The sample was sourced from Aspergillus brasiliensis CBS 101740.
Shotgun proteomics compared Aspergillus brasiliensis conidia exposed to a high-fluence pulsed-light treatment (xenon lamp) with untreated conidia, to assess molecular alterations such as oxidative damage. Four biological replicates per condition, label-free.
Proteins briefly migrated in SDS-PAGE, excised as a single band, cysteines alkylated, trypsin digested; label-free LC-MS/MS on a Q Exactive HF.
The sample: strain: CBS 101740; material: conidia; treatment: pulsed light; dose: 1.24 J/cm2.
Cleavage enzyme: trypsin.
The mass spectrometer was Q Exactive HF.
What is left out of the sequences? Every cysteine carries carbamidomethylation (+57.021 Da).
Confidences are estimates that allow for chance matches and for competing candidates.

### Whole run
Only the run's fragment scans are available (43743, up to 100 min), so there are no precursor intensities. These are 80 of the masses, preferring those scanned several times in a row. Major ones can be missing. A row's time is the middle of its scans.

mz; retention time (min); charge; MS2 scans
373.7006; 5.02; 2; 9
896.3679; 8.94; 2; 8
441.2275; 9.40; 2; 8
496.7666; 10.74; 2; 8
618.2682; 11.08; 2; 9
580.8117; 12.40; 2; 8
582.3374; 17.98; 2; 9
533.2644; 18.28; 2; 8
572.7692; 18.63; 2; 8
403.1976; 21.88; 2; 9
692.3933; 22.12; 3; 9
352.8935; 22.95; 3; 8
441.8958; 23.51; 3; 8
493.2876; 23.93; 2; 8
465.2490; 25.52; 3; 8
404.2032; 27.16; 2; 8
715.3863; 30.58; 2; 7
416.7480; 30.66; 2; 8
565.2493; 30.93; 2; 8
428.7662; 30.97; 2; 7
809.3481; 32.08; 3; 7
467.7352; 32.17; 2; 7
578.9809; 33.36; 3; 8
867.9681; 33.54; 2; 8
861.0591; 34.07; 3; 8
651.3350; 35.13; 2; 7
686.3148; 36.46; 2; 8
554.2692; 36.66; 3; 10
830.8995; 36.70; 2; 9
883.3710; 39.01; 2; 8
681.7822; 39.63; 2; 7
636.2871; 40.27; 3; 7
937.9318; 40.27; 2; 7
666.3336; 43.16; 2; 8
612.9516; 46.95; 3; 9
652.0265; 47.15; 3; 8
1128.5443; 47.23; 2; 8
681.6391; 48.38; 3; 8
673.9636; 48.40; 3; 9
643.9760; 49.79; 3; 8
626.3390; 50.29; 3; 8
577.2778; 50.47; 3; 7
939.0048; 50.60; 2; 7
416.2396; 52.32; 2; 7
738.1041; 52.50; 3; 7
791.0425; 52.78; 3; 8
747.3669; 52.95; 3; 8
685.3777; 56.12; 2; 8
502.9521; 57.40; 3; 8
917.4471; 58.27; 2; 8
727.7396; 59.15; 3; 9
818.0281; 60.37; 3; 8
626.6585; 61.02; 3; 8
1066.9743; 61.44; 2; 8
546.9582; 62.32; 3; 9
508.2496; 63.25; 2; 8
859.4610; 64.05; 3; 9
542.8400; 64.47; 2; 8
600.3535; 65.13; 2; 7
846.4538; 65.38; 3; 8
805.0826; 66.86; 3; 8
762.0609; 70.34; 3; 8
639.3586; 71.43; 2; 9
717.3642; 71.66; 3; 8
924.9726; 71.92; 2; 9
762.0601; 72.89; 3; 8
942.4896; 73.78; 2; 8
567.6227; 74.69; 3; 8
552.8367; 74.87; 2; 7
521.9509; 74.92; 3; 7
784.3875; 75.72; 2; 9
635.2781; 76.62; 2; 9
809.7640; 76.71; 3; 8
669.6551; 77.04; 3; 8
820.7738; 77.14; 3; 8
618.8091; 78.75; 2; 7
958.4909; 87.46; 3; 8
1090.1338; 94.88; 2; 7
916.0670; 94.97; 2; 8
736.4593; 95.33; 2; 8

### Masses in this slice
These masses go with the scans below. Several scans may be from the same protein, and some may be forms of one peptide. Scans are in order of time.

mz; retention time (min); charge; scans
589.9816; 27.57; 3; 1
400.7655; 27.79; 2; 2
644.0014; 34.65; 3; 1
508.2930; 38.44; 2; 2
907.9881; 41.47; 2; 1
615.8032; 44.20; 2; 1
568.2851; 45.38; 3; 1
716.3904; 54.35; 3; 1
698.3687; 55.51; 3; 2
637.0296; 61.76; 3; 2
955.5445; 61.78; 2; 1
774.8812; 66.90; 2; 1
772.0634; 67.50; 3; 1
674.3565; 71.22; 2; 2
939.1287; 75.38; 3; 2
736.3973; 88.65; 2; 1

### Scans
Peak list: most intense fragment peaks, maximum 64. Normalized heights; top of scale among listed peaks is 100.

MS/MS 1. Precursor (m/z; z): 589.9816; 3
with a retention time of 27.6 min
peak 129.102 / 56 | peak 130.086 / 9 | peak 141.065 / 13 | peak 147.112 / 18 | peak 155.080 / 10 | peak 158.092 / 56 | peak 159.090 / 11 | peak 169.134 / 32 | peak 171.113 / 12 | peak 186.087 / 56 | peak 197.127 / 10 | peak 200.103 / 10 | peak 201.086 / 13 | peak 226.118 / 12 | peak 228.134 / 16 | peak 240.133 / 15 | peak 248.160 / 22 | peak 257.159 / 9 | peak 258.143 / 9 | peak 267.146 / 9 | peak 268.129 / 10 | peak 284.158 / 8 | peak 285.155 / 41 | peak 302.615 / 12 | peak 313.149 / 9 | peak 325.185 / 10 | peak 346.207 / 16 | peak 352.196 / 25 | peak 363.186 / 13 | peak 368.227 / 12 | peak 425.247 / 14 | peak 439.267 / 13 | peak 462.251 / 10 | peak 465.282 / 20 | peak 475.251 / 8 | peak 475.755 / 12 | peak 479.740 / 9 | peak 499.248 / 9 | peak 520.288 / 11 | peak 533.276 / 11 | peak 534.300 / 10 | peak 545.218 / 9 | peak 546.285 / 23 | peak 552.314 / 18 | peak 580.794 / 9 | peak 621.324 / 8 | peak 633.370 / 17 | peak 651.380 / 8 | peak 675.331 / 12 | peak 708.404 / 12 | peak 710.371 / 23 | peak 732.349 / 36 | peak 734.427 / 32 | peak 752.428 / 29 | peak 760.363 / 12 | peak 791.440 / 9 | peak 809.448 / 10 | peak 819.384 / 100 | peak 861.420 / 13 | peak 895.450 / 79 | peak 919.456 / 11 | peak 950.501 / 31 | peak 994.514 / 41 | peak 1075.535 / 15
Rank 1: ITHISVTPVSGEAEAQK selected as M+1 (prob. 99%)
Fragment matches:
peak 129.102 / 56 y1-H2O | peak 130.086 / 9 y1-NH3 | peak 141.065 / 13 none | peak 147.112 / 18 y1 | peak 155.080 / 10 none | peak 158.092 / 56 none | peak 159.090 / 11 none | peak 169.134 / 32 none | peak 171.113 / 12 none | peak 186.087 / 56 none | peak 197.127 / 10 b2-H2O | peak 200.103 / 10 none | peak 201.086 / 13 none | peak 226.118 / 12 none | peak 228.134 / 16 none | peak 240.133 / 15 none | peak 248.160 / 22 none | peak 257.159 / 9 y2-H2O | peak 258.143 / 9 y2-NH3 | peak 267.146 / 9 none | peak 268.129 / 10 none | peak 284.158 / 8 int. PVS | peak 285.155 / 41 none | peak 302.615 / 12 none | peak 313.149 / 9 none | peak 325.185 / 10 none | peak 346.207 / 16 y3 | peak 352.196 / 25 b3 | peak 363.186 / 13 none | peak 368.227 / 12 none | peak 425.247 / 14 b8++ | peak 439.267 / 13 none | peak 462.251 / 10 none | peak 465.282 / 20 b4 | peak 475.251 / 8 y4 | peak 475.755 / 12 none | peak 479.740 / 9 none | peak 499.248 / 9 y10-H2O++ | peak 520.288 / 11 none | peak 533.276 / 11 none | peak 534.300 / 10 b5-H2O | peak 545.218 / 9 none | peak 546.285 / 23 y5 | peak 552.314 / 18 b5 | peak 580.794 / 9 none | peak 621.324 / 8 none | peak 633.370 / 17 b6-H2O | peak 651.380 / 8 b6 | peak 675.331 / 12 y6 | peak 708.404 / 12 none | peak 710.371 / 23 none | peak 732.349 / 36 y7 | peak 734.427 / 32 b7-H2O | peak 752.428 / 29 b7 | peak 760.363 / 12 none | peak 791.440 / 9 none | peak 809.448 / 10 none | peak 819.384 / 100 y8 | peak 861.420 / 13 none | peak 895.450 / 79 none | peak 919.456 / 11 none | peak 950.501 / 31 none | peak 994.514 / 41 none | peak 1075.535 / 15 none

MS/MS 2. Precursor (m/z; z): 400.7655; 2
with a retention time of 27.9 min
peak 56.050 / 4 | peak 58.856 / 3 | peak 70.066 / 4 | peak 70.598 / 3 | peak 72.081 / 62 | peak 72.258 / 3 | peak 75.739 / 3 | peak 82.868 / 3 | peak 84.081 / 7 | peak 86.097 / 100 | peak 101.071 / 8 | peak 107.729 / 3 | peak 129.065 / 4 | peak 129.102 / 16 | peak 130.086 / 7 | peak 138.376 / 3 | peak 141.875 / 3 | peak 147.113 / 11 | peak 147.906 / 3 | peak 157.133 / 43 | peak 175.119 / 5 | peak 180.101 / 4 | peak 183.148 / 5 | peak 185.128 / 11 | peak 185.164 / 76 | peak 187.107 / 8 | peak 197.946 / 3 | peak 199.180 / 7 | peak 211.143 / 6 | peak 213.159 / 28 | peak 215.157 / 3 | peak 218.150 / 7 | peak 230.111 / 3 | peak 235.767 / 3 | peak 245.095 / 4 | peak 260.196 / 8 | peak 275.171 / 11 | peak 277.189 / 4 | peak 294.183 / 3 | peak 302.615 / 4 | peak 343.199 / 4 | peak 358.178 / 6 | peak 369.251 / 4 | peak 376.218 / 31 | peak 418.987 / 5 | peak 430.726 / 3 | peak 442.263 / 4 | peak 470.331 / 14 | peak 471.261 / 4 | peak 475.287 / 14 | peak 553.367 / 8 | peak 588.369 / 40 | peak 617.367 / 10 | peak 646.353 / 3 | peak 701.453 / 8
Rank 1: VLLVTGAK (prob. 99%)
Fragment matches:
peak 56.050 / 4 none | peak 58.856 / 3 none | peak 70.066 / 4 none | peak 70.598 / 3 none | peak 72.081 / 62 imm(V) | peak 72.258 / 3 none | peak 75.739 / 3 none | peak 82.868 / 3 none | peak 84.081 / 7 imm(K-NH3) | peak 86.097 / 100 imm(L/I) | peak 101.071 / 8 int. GA-CO | peak 107.729 / 3 none | peak 129.065 / 4 int. GA | peak 129.102 / 16 y1-H2O | peak 130.086 / 7 y1-NH3 | peak 138.376 / 3 none | peak 141.875 / 3 none | peak 147.113 / 11 y1 | peak 147.906 / 3 none | peak 157.133 / 43 none | peak 175.119 / 5 none | peak 180.101 / 4 y4-NH3++ | peak 183.148 / 5 none | peak 185.128 / 11 none | peak 185.164 / 76 a2 | peak 187.107 / 8 none | peak 197.946 / 3 none | peak 199.180 / 7 none | peak 211.143 / 6 none | peak 213.159 / 28 b2 | peak 215.157 / 3 none | peak 218.150 / 7 y2 | peak 230.111 / 3 int. TGA | peak 235.767 / 3 none | peak 245.095 / 4 none | peak 260.196 / 8 none | peak 275.171 / 11 y3 | peak 277.189 / 4 none | peak 294.183 / 3 none | peak 302.615 / 4 none | peak 343.199 / 4 none | peak 358.178 / 6 none | peak 369.251 / 4 none | peak 376.218 / 31 y4 | peak 418.987 / 5 none | peak 430.726 / 3 none | peak 442.263 / 4 none | peak 470.331 / 14 none | peak 471.261 / 4 none | peak 475.287 / 14 y5 | peak 553.367 / 8 none | peak 588.369 / 40 y6 | peak 617.367 / 10 none | peak 646.353 / 3 none | peak 701.453 / 8 y7

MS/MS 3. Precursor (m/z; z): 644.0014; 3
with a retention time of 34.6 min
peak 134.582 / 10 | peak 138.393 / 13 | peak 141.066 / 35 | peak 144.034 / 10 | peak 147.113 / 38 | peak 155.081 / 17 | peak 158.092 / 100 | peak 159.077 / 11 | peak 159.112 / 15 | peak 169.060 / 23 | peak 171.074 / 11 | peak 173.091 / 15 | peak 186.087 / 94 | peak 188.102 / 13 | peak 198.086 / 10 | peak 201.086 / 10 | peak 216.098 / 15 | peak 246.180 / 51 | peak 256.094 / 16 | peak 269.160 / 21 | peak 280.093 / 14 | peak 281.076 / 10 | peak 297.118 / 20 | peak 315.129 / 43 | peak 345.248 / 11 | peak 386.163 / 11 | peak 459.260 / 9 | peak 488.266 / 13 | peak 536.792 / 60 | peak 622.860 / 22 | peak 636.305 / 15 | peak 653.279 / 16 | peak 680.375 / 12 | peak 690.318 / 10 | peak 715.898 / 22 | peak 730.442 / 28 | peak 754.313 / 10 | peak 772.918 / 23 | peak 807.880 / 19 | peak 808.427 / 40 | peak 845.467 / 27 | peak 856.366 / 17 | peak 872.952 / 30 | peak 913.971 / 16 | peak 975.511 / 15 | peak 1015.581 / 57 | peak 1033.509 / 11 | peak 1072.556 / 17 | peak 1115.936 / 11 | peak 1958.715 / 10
Rank 1: NAEANADTKGLDTGNLVVK (prob. 99%)
Fragment matches:
peak 134.582 / 10 none | peak 138.393 / 13 none | peak 141.066 / 35 int. TG-H2O | peak 144.034 / 10 none | peak 147.113 / 38 y1 | peak 155.081 / 17 none | peak 158.092 / 100 a2 | peak 159.077 / 11 int. TG | peak 159.112 / 15 none | peak 169.060 / 23 b2-NH3 | peak 171.074 / 11 none | peak 173.091 / 15 int. AE-CO | peak 186.087 / 94 b2 | peak 188.102 / 13 none | peak 198.086 / 10 none | peak 201.086 / 10 int. AE | peak 216.098 / 15 none | peak 246.180 / 51 y2 | peak 256.094 / 16 none | peak 269.160 / 21 none | peak 280.093 / 14 none | peak 281.076 / 10 none | peak 297.118 / 20 b3-H2O | peak 315.129 / 43 b3 | peak 345.248 / 11 y3 | peak 386.163 / 11 b4 | peak 459.260 / 9 none | peak 488.266 / 13 none | peak 536.792 / 60 none | peak 622.860 / 22 y12++ | peak 636.305 / 15 none | peak 653.279 / 16 none | peak 680.375 / 12 y13++ | peak 690.318 / 10 none | peak 715.898 / 22 y14++ | peak 730.442 / 28 y7 | peak 754.313 / 10 none | peak 772.918 / 23 y15++ | peak 807.880 / 19 none | peak 808.427 / 40 y16++ | peak 845.467 / 27 y8 | peak 856.366 / 17 none | peak 872.952 / 30 y17++ | peak 913.971 / 16 none | peak 975.511 / 15 none | peak 1015.581 / 57 y10 | peak 1033.509 / 11 none | peak 1072.556 / 17 none | peak 1115.936 / 11 none | peak 1958.715 / 10 none

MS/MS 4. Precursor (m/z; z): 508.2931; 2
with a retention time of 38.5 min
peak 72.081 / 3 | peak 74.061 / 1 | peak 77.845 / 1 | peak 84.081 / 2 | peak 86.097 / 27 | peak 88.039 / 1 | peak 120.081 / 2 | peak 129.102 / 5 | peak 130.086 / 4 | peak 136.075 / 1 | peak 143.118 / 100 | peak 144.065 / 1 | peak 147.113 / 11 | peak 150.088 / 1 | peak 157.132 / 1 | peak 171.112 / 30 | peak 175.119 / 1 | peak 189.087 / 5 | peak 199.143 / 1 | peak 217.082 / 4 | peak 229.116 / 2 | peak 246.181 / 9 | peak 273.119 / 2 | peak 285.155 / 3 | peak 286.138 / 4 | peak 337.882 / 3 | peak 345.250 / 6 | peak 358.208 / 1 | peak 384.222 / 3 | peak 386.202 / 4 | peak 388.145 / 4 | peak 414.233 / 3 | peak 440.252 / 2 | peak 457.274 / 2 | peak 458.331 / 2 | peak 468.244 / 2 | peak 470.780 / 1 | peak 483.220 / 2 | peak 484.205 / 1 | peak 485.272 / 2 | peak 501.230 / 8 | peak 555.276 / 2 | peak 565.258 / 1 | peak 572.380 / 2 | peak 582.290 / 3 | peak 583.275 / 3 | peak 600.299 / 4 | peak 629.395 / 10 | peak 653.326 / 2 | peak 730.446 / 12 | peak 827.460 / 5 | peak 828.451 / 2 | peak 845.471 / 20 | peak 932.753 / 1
Relative to scan 3, this peptide measures about 914.41 Da lighter. Recurring here: that scan's y1, y2, y3, y7 and y8.
Rank 1: GLDTGNLVVK (prob. 99%)
Fragment matches:
peak 72.081 / 3 imm(V) | peak 74.061 / 1 imm(T) | peak 77.845 / 1 none | peak 84.081 / 2 imm(K-NH3) | peak 86.097 / 27 imm(L/I) | peak 88.039 / 1 imm(D) | peak 120.081 / 2 none | peak 129.102 / 5 y1-H2O | peak 130.086 / 4 y1-NH3 | peak 136.075 / 1 none | peak 143.118 / 100 a2 | peak 144.065 / 1 none | peak 147.113 / 11 y1 | peak 150.088 / 1 none | peak 157.132 / 1 none | peak 171.112 / 30 b2 | peak 175.119 / 1 none | peak 189.087 / 5 int. DT-CO | peak 199.143 / 1 int. VV | peak 217.082 / 4 int. DT | peak 229.116 / 2 int. LD | peak 246.181 / 9 y2 | peak 273.119 / 2 int. TGN | peak 285.155 / 3 int. GNL | peak 286.138 / 4 b3 | peak 337.882 / 3 none | peak 345.250 / 6 y3 | peak 358.208 / 1 none | peak 384.222 / 3 int. GNLV | peak 386.202 / 4 int. TGNL | peak 388.145 / 4 int. DTGN | peak 414.233 / 3 y8-H2O++ | peak 440.252 / 2 none | peak 457.274 / 2 none | peak 458.331 / 2 y4 | peak 468.244 / 2 none | peak 470.780 / 1 y9-H2O++ | peak 483.220 / 2 none | peak 484.205 / 1 none | peak 485.272 / 2 none | peak 501.230 / 8 none | peak 555.276 / 2 none | peak 565.258 / 1 none | peak 572.380 / 2 y5 | peak 582.290 / 3 none | peak 583.275 / 3 none | peak 600.299 / 4 none | peak 629.395 / 10 y6 | peak 653.326 / 2 b7-H2O | peak 730.446 / 12 y7 | peak 827.460 / 5 y8-H2O | peak 828.451 / 2 y8-NH3 | peak 845.471 / 20 y8 | peak 932.753 / 1 none

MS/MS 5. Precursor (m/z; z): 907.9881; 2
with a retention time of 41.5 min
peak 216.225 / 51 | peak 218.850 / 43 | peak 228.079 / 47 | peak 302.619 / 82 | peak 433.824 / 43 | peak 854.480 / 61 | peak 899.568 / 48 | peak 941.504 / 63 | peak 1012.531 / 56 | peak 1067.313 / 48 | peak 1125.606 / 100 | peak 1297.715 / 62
Rank 1: ATTTAATAIASPTPISPSR selected as M+1 (prob. 90%)
Fragment matches:
peak 216.225 / 51 none | peak 218.850 / 43 none | peak 228.079 / 47 none | peak 302.619 / 82 none | peak 433.824 / 43 none | peak 854.480 / 61 y8 | peak 899.568 / 48 none | peak 941.504 / 63 y9 | peak 1012.531 / 56 y10 | peak 1067.313 / 48 none | peak 1125.606 / 100 y11 | peak 1297.715 / 62 y13

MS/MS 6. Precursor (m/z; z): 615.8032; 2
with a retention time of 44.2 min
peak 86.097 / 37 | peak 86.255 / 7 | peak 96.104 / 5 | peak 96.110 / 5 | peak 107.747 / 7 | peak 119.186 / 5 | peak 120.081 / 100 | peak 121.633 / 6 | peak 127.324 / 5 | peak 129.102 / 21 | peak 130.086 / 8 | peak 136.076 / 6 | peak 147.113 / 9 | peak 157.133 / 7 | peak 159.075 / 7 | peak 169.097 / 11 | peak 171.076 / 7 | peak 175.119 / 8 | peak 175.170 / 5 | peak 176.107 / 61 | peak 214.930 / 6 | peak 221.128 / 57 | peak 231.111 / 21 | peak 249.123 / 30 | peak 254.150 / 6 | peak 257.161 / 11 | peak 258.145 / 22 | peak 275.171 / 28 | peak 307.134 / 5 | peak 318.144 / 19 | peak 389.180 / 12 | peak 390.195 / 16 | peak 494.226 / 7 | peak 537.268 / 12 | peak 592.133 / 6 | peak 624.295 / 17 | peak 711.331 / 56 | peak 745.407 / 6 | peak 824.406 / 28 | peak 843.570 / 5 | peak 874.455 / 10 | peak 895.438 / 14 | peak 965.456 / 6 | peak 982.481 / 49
Rank 1: FTSALSSFDQK (prob. 99%)
Fragment matches:
peak 86.097 / 37 imm(L/I) | peak 86.255 / 7 none | peak 96.104 / 5 none | peak 96.110 / 5 none | peak 107.747 / 7 none | peak 119.186 / 5 none | peak 120.081 / 100 imm(F) | peak 121.633 / 6 none | peak 127.324 / 5 none | peak 129.102 / 21 y1-H2O | peak 130.086 / 8 y1-NH3 | peak 136.076 / 6 none | peak 147.113 / 9 y1 | peak 157.133 / 7 none | peak 159.075 / 7 int. SA | peak 169.097 / 11 none | peak 171.076 / 7 none | peak 175.119 / 8 none | peak 175.170 / 5 none | peak 176.107 / 61 none | peak 214.930 / 6 none | peak 221.128 / 57 a2 | peak 231.111 / 21 b2-H2O | peak 249.123 / 30 b2 | peak 254.150 / 6 none | peak 257.161 / 11 y2-H2O | peak 258.145 / 22 y2-NH3 | peak 275.171 / 28 y2 | peak 307.134 / 5 none | peak 318.144 / 19 b3-H2O | peak 389.180 / 12 b4-H2O | peak 390.195 / 16 y3 | peak 494.226 / 7 none | peak 537.268 / 12 y4 | peak 592.133 / 6 none | peak 624.295 / 17 y5 | peak 711.331 / 56 y6 | peak 745.407 / 6 none | peak 824.406 / 28 y7 | peak 843.570 / 5 none | peak 874.455 / 10 none | peak 895.438 / 14 y8 | peak 965.456 / 6 y9-NH3 | peak 982.481 / 49 y9

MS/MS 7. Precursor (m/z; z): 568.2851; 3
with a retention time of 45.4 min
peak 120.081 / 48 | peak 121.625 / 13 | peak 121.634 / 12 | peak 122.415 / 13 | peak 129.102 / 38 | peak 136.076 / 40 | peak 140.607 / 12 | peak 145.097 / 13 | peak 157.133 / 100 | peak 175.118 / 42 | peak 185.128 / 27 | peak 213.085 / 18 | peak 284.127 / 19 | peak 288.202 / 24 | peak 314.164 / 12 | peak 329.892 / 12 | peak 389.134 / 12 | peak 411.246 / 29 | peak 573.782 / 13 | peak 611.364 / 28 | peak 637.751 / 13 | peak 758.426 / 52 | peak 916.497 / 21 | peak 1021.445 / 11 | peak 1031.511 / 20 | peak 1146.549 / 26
Rank 1: AIETAADDSAFSIHVR (prob. 99%)
Fragment matches:
peak 120.081 / 48 imm(F) | peak 121.625 / 13 none | peak 121.634 / 12 none | peak 122.415 / 13 none | peak 129.102 / 38 none | peak 136.076 / 40 none | peak 140.607 / 12 none | peak 145.097 / 13 none | peak 157.133 / 100 a2 | peak 175.118 / 42 y1 | peak 185.128 / 27 b2 | peak 213.085 / 18 none | peak 284.127 / 19 none | peak 288.202 / 24 none | peak 314.164 / 12 none | peak 329.892 / 12 none | peak 389.134 / 12 none | peak 411.246 / 29 y3 | peak 573.782 / 13 y10++ | peak 611.364 / 28 y5 | peak 637.751 / 13 none | peak 758.426 / 52 y6 | peak 916.497 / 21 y8 | peak 1021.445 / 11 none | peak 1031.511 / 20 y9 | peak 1146.549 / 26 y10

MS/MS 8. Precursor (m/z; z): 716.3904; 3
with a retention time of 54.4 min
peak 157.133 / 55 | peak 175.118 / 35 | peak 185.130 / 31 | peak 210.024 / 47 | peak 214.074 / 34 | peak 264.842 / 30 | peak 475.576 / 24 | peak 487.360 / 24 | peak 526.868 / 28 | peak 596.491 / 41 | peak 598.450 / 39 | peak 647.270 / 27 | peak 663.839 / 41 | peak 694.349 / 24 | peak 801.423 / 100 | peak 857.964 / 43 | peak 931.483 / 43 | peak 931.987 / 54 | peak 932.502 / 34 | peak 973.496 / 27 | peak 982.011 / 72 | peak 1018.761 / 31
Rank 1: ALTFLTNVTEKAEAVPMRR (prob. 90%)
Fragment matches:
peak 157.133 / 55 a2 | peak 175.118 / 35 y1 | peak 185.130 / 31 b2 | peak 210.024 / 47 none | peak 214.074 / 34 none | peak 264.842 / 30 none | peak 475.576 / 24 none | peak 487.360 / 24 none | peak 526.868 / 28 none | peak 596.491 / 41 none | peak 598.450 / 39 none | peak 647.270 / 27 none | peak 663.839 / 41 none | peak 694.349 / 24 none | peak 801.423 / 100 y14++ | peak 857.964 / 43 y15++ | peak 931.483 / 43 y16++ | peak 931.987 / 54 y16++ 13C | peak 932.502 / 34 none | peak 973.496 / 27 y17-NH3++ | peak 982.011 / 72 y17++ | peak 1018.761 / 31 none

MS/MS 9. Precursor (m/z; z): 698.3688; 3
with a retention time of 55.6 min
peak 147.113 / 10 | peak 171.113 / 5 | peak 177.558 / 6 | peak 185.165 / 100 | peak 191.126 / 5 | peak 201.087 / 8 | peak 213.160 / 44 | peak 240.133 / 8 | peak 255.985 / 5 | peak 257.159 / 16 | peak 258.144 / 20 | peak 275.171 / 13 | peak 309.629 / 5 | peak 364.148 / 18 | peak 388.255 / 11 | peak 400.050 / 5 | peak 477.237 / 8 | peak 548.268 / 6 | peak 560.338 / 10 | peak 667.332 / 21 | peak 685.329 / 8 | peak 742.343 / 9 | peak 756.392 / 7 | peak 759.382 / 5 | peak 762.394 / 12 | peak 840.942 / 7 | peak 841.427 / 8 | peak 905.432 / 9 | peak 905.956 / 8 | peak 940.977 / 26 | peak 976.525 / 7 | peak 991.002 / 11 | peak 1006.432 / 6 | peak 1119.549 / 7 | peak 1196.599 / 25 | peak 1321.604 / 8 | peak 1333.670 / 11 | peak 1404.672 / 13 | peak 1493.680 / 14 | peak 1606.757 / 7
Rank 1: IVAEYLAHGYTLSDTAIQK (prob. 99%)
Fragment matches:
peak 147.113 / 10 y1 | peak 171.113 / 5 int. VA | peak 177.558 / 6 none | peak 185.165 / 100 a2 | peak 191.126 / 5 none | peak 201.087 / 8 int. AE | peak 213.160 / 44 b2 | peak 240.133 / 8 none | peak 255.985 / 5 none | peak 257.159 / 16 y2-H2O | peak 258.144 / 20 y2-NH3 | peak 275.171 / 13 y2 | peak 309.629 / 5 none | peak 364.148 / 18 int. AEY | peak 388.255 / 11 y3 | peak 400.050 / 5 none | peak 477.237 / 8 none | peak 548.268 / 6 none | peak 560.338 / 10 y5 | peak 667.332 / 21 y12++ | peak 685.329 / 8 none | peak 742.343 / 9 none | peak 756.392 / 7 none | peak 759.382 / 5 none | peak 762.394 / 12 y7 | peak 840.942 / 7 y15++ | peak 841.427 / 8 none | peak 905.432 / 9 none | peak 905.956 / 8 none | peak 940.977 / 26 y17++ | peak 976.525 / 7 y9 | peak 991.002 / 11 none | peak 1006.432 / 6 none | peak 1119.549 / 7 none | peak 1196.599 / 25 y11 | peak 1321.604 / 8 none | peak 1333.670 / 11 y12 | peak 1404.672 / 13 none | peak 1493.680 / 14 none | peak 1606.757 / 7 none

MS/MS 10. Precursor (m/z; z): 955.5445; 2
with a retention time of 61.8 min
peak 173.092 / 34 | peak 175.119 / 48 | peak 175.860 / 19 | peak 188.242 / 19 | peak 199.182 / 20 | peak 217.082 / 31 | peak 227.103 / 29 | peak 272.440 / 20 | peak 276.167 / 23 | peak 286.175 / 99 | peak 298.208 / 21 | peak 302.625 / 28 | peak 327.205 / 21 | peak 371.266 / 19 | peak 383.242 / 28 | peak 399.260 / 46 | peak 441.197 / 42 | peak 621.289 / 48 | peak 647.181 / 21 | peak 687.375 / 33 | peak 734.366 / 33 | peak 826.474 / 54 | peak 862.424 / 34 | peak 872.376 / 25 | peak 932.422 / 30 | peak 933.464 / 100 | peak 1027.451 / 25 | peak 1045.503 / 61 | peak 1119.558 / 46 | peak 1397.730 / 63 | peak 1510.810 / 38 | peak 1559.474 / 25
Rank 1: TALLLDNTQLGSSIVHVK selected as M+1 (prob. 90%)
Fragment matches:
peak 173.092 / 34 b2 | peak 175.119 / 48 none | peak 175.860 / 19 none | peak 188.242 / 19 none | peak 199.182 / 20 none | peak 217.082 / 31 none | peak 227.103 / 29 none | peak 272.440 / 20 none | peak 276.167 / 23 none | peak 286.175 / 99 b3 | peak 298.208 / 21 none | peak 302.625 / 28 none | peak 327.205 / 21 none | peak 371.266 / 19 a4 | peak 383.242 / 28 y3 | peak 399.260 / 46 b4 | peak 441.197 / 42 none | peak 621.289 / 48 none | peak 647.181 / 21 none | peak 687.375 / 33 none | peak 734.366 / 33 none | peak 826.474 / 54 y8 | peak 862.424 / 34 none | peak 872.376 / 25 none | peak 932.422 / 30 none | peak 933.464 / 100 none | peak 1027.451 / 25 none | peak 1045.503 / 61 none | peak 1119.558 / 46 none | peak 1397.730 / 63 y13 | peak 1510.810 / 38 y14 | peak 1559.474 / 25 none

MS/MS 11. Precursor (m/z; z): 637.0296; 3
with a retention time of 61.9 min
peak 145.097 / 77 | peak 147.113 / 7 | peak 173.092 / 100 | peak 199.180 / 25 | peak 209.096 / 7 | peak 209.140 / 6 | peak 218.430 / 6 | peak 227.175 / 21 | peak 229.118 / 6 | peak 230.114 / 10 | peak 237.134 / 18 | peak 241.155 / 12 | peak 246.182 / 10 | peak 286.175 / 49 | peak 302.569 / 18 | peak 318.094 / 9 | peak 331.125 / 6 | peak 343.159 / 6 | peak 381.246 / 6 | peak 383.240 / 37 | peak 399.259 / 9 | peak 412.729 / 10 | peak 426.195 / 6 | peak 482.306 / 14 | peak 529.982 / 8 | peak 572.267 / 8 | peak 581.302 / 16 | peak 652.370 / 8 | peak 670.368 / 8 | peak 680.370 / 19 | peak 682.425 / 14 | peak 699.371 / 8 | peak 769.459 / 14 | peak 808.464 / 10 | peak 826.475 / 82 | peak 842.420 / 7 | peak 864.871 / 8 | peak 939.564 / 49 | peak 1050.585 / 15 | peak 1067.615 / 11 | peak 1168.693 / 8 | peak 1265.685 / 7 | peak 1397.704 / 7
Rank 1: TALLLDNTQLGSSIVHVK (prob. 99%)
Fragment matches:
peak 145.097 / 77 a2 | peak 147.113 / 7 y1 | peak 173.092 / 100 b2 | peak 199.180 / 25 int. LL-CO | peak 209.096 / 7 none | peak 209.140 / 6 int. VH-CO | peak 218.430 / 6 none | peak 227.175 / 21 int. LL | peak 229.118 / 6 int. LD | peak 230.114 / 10 int. TQ | peak 237.134 / 18 int. VH | peak 241.155 / 12 none | peak 246.182 / 10 y2 | peak 286.175 / 49 b3 | peak 302.569 / 18 none | peak 318.094 / 9 none | peak 331.125 / 6 int. DNT | peak 343.159 / 6 int. LDN | peak 381.246 / 6 b4-H2O | peak 383.240 / 37 y3 | peak 399.259 / 9 b4 | peak 412.729 / 10 none | peak 426.195 / 6 none | peak 482.306 / 14 y4 | peak 529.982 / 8 none | peak 572.267 / 8 none | peak 581.302 / 16 none | peak 652.370 / 8 none | peak 670.368 / 8 none | peak 680.370 / 19 none | peak 682.425 / 14 y6 | peak 699.371 / 8 y13++ | peak 769.459 / 14 y7 | peak 808.464 / 10 y8-H2O | peak 826.475 / 82 y8 | peak 842.420 / 7 none | peak 864.871 / 8 none | peak 939.564 / 49 y9 | peak 1050.585 / 15 y10-NH3 | peak 1067.615 / 11 y10 | peak 1168.693 / 8 none | peak 1265.685 / 7 y12-NH3 | peak 1397.704 / 7 none

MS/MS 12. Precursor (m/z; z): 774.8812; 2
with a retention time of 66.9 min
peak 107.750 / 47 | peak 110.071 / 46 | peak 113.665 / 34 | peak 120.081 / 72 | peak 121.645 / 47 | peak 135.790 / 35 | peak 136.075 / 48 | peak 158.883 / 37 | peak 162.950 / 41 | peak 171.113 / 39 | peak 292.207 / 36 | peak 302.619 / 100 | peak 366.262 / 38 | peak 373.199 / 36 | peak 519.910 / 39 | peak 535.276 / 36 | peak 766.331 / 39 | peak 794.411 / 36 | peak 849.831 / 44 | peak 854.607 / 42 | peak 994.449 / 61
Rank 1: IGAAEIIDFDEAER (prob. 60%); alternatively something unlisted (prob. 40%)
Fragment matches:
peak 107.750 / 47 none | peak 110.071 / 46 none | peak 113.665 / 34 none | peak 120.081 / 72 imm(F) | peak 121.645 / 47 none | peak 135.790 / 35 none | peak 136.075 / 48 none | peak 158.883 / 37 none | peak 162.950 / 41 none | peak 171.113 / 39 b2 | peak 292.207 / 36 none | peak 302.619 / 100 none | peak 366.262 / 38 none | peak 373.199 / 36 none | peak 519.910 / 39 none | peak 535.276 / 36 none | peak 766.331 / 39 y6 | peak 794.411 / 36 none | peak 849.831 / 44 none | peak 854.607 / 42 none | peak 994.449 / 61 y8

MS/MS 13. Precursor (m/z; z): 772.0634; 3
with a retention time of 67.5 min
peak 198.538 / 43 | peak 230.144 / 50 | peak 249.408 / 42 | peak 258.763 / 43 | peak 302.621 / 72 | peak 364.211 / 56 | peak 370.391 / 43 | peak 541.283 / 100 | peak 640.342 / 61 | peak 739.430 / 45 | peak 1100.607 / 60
Rank 1: LSTLYDKYIEYADVVATHGR (prob. 60%); alternatively something unlisted (prob. 40%)
Fragment matches:
peak 198.538 / 43 none | peak 230.144 / 50 none | peak 249.408 / 42 none | peak 258.763 / 43 none | peak 302.621 / 72 none | peak 364.211 / 56 none | peak 370.391 / 43 none | peak 541.283 / 100 y5 | peak 640.342 / 61 y6 | peak 739.430 / 45 y7 | peak 1100.607 / 60 none

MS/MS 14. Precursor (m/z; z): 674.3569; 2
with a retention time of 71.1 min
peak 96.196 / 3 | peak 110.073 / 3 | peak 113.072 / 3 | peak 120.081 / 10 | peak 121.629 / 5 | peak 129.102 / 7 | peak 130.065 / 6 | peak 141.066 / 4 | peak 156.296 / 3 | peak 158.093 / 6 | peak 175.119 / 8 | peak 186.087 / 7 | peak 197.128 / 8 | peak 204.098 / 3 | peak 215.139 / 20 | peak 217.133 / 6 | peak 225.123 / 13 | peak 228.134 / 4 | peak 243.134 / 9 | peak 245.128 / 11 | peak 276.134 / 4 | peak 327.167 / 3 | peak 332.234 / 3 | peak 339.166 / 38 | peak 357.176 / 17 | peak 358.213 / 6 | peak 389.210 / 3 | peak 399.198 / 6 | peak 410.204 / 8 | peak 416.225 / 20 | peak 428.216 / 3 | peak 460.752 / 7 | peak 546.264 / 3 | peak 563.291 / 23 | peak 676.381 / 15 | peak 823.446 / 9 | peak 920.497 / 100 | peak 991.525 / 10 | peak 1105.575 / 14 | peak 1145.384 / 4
Rank 1: ELNAPFIFPGSR (prob. 99%)
Fragment matches:
peak 96.196 / 3 none | peak 110.073 / 3 none | peak 113.072 / 3 none | peak 120.081 / 10 imm(F) | peak 121.629 / 5 none | peak 129.102 / 7 none | peak 130.065 / 6 none | peak 141.066 / 4 none | peak 156.296 / 3 none | peak 158.093 / 6 y1-NH3 | peak 175.119 / 8 y1 | peak 186.087 / 7 int. NA | peak 197.128 / 8 none | peak 204.098 / 3 none | peak 215.139 / 20 a2 | peak 217.133 / 6 int. PF-CO | peak 225.123 / 13 b2-H2O | peak 228.134 / 4 int. LN | peak 243.134 / 9 b2 | peak 245.128 / 11 int. PF | peak 276.134 / 4 none | peak 327.167 / 3 none | peak 332.234 / 3 none | peak 339.166 / 38 b3-H2O | peak 357.176 / 17 b3 | peak 358.213 / 6 int. PFI | peak 389.210 / 3 none | peak 399.198 / 6 y4-NH3 | peak 410.204 / 8 b4-H2O | peak 416.225 / 20 y4 | peak 428.216 / 3 b4 | peak 460.752 / 7 y8++ | peak 546.264 / 3 y5-NH3 | peak 563.291 / 23 y5 | peak 676.381 / 15 y6 | peak 823.446 / 9 y7 | peak 920.497 / 100 y8 | peak 991.525 / 10 y9 | peak 1105.575 / 14 y10 | peak 1145.384 / 4 none

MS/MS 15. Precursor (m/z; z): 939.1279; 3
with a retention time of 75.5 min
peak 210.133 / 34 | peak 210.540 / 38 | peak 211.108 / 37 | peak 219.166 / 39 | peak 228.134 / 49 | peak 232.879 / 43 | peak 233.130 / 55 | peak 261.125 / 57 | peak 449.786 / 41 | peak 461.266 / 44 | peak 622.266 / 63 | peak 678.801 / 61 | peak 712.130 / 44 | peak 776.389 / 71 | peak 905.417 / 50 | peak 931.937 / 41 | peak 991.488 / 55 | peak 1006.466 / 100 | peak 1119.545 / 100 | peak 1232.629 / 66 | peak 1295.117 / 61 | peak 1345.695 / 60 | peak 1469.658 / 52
Rank 1: INPYMTNPCHIELILTEGEESVQK (prob. 90%)
Fragment matches:
peak 210.133 / 34 none | peak 210.540 / 38 none | peak 211.108 / 37 b2-NH3 | peak 219.166 / 39 none | peak 228.134 / 49 b2 | peak 232.879 / 43 none | peak 233.130 / 55 none | peak 261.125 / 57 none | peak 449.786 / 41 none | peak 461.266 / 44 y4 | peak 622.266 / 63 none | peak 678.801 / 61 none | peak 712.130 / 44 none | peak 776.389 / 71 y7 | peak 905.417 / 50 y8 | peak 931.937 / 41 none | peak 991.488 / 55 y17++ | peak 1006.466 / 100 y9 | peak 1119.545 / 100 y10 | peak 1232.629 / 66 y11 | peak 1295.117 / 61 none | peak 1345.695 / 60 y12 | peak 1469.658 / 52 none

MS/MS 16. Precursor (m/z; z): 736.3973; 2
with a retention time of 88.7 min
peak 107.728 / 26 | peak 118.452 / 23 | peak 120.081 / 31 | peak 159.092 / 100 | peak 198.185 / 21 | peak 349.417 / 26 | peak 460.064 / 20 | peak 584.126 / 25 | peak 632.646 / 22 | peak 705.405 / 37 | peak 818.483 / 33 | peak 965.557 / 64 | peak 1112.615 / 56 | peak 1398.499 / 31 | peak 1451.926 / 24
Rank 1: ATWFFLNFVLGR selected as M+1 (prob. 90%)
Fragment matches:
peak 107.728 / 26 none | peak 118.452 / 23 none | peak 120.081 / 31 imm(F) | peak 159.092 / 100 imm(W) | peak 198.185 / 21 none | peak 349.417 / 26 none | peak 460.064 / 20 none | peak 584.126 / 25 none | peak 632.646 / 22 none | peak 705.405 / 37 y6 | peak 818.483 / 33 y7 | peak 965.557 / 64 y8 | peak 1112.615 / 56 y9 | peak 1398.499 / 31 none | peak 1451.926 / 24 none

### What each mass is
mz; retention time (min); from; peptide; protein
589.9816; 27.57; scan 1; ITHISVTPVSGEAEAQK selected as M+1; RRM domain-containing protein (A0A1L9UJI4)
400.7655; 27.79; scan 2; VLLVTGAK; PRISE-like Rossmann-fold domain-containing protein (A0A1L9UXZ7)
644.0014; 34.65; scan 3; NAEANADTKGLDTGNLVVK; Large ribosomal subunit protein uL22 (A0A1L9URT7)
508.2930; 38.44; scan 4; GLDTGNLVVK; Large ribosomal subunit protein uL22 (A0A1L9URT7)
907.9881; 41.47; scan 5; ATTTAATAIASPTPISPSR selected as M+1; Arf-GAP domain-containing protein (A0A1L9UJH8)
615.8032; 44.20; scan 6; FTSALSSFDQK; RRM domain-containing protein (A0A1L9UJI4)
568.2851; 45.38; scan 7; AIETAADDSAFSIHVR; Protein transport protein SEC31 (A0A1L9UYA8)
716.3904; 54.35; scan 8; ALTFLTNVTEKAEAVPMRR; Large ribosomal subunit protein uL22 (A0A1L9URT7)
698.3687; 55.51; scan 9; IVAEYLAHGYTLSDTAIQK; RRM domain-containing protein (A0A1L9UJI4)
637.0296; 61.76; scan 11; TALLLDNTQLGSSIVHVK; RRM domain-containing protein (A0A1L9UJI4)
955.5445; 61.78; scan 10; TALLLDNTQLGSSIVHVK selected as M+1; RRM domain-containing protein (A0A1L9UJI4)
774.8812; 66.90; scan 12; IGAAEIIDFDEAER (uncertain); Arf-GAP domain-containing protein (A0A1L9UJH8), if the peptide is right
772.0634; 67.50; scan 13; LSTLYDKYIEYADVVATHGR (uncertain); Protein transport protein SEC31 (A0A1L9UYA8), if the peptide is right
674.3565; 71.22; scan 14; ELNAPFIFPGSR; PRISE-like Rossmann-fold domain-containing protein (A0A1L9UXZ7)
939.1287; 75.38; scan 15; INPYMTNPCHIELILTEGEESVQK; Large ribosomal subunit protein uL22 (A0A1L9URT7)
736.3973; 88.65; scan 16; ATWFFLNFVLGR selected as M+1; PRISE-like Rossmann-fold domain-containing protein (A0A1L9UXZ7)

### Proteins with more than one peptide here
- Scans 1, 6, 9, 10 and 11: 4 peptides of RRM domain-containing protein (ASPBRDRAFT_43218, A0A1L9UJI4). These scans cover residues 31-47, 61-78, 115-133 and 147-157 of its 257 residues.
- Scans 2, 14 and 16: 3 peptides of PRISE-like Rossmann-fold domain-containing protein (ASPBRDRAFT_145639, A0A1L9UXZ7). These scans cover residues 114-121, 201-212 and 345-356 of its 401 residues.
- Scans 3, 4, 8 and 15: 4 peptides of Large ribosomal subunit protein uL22 (ASPBRDRAFT_63028, A0A1L9URT7). These scans cover residues 163-181, 216-234 and 255-278 of its 305 residues.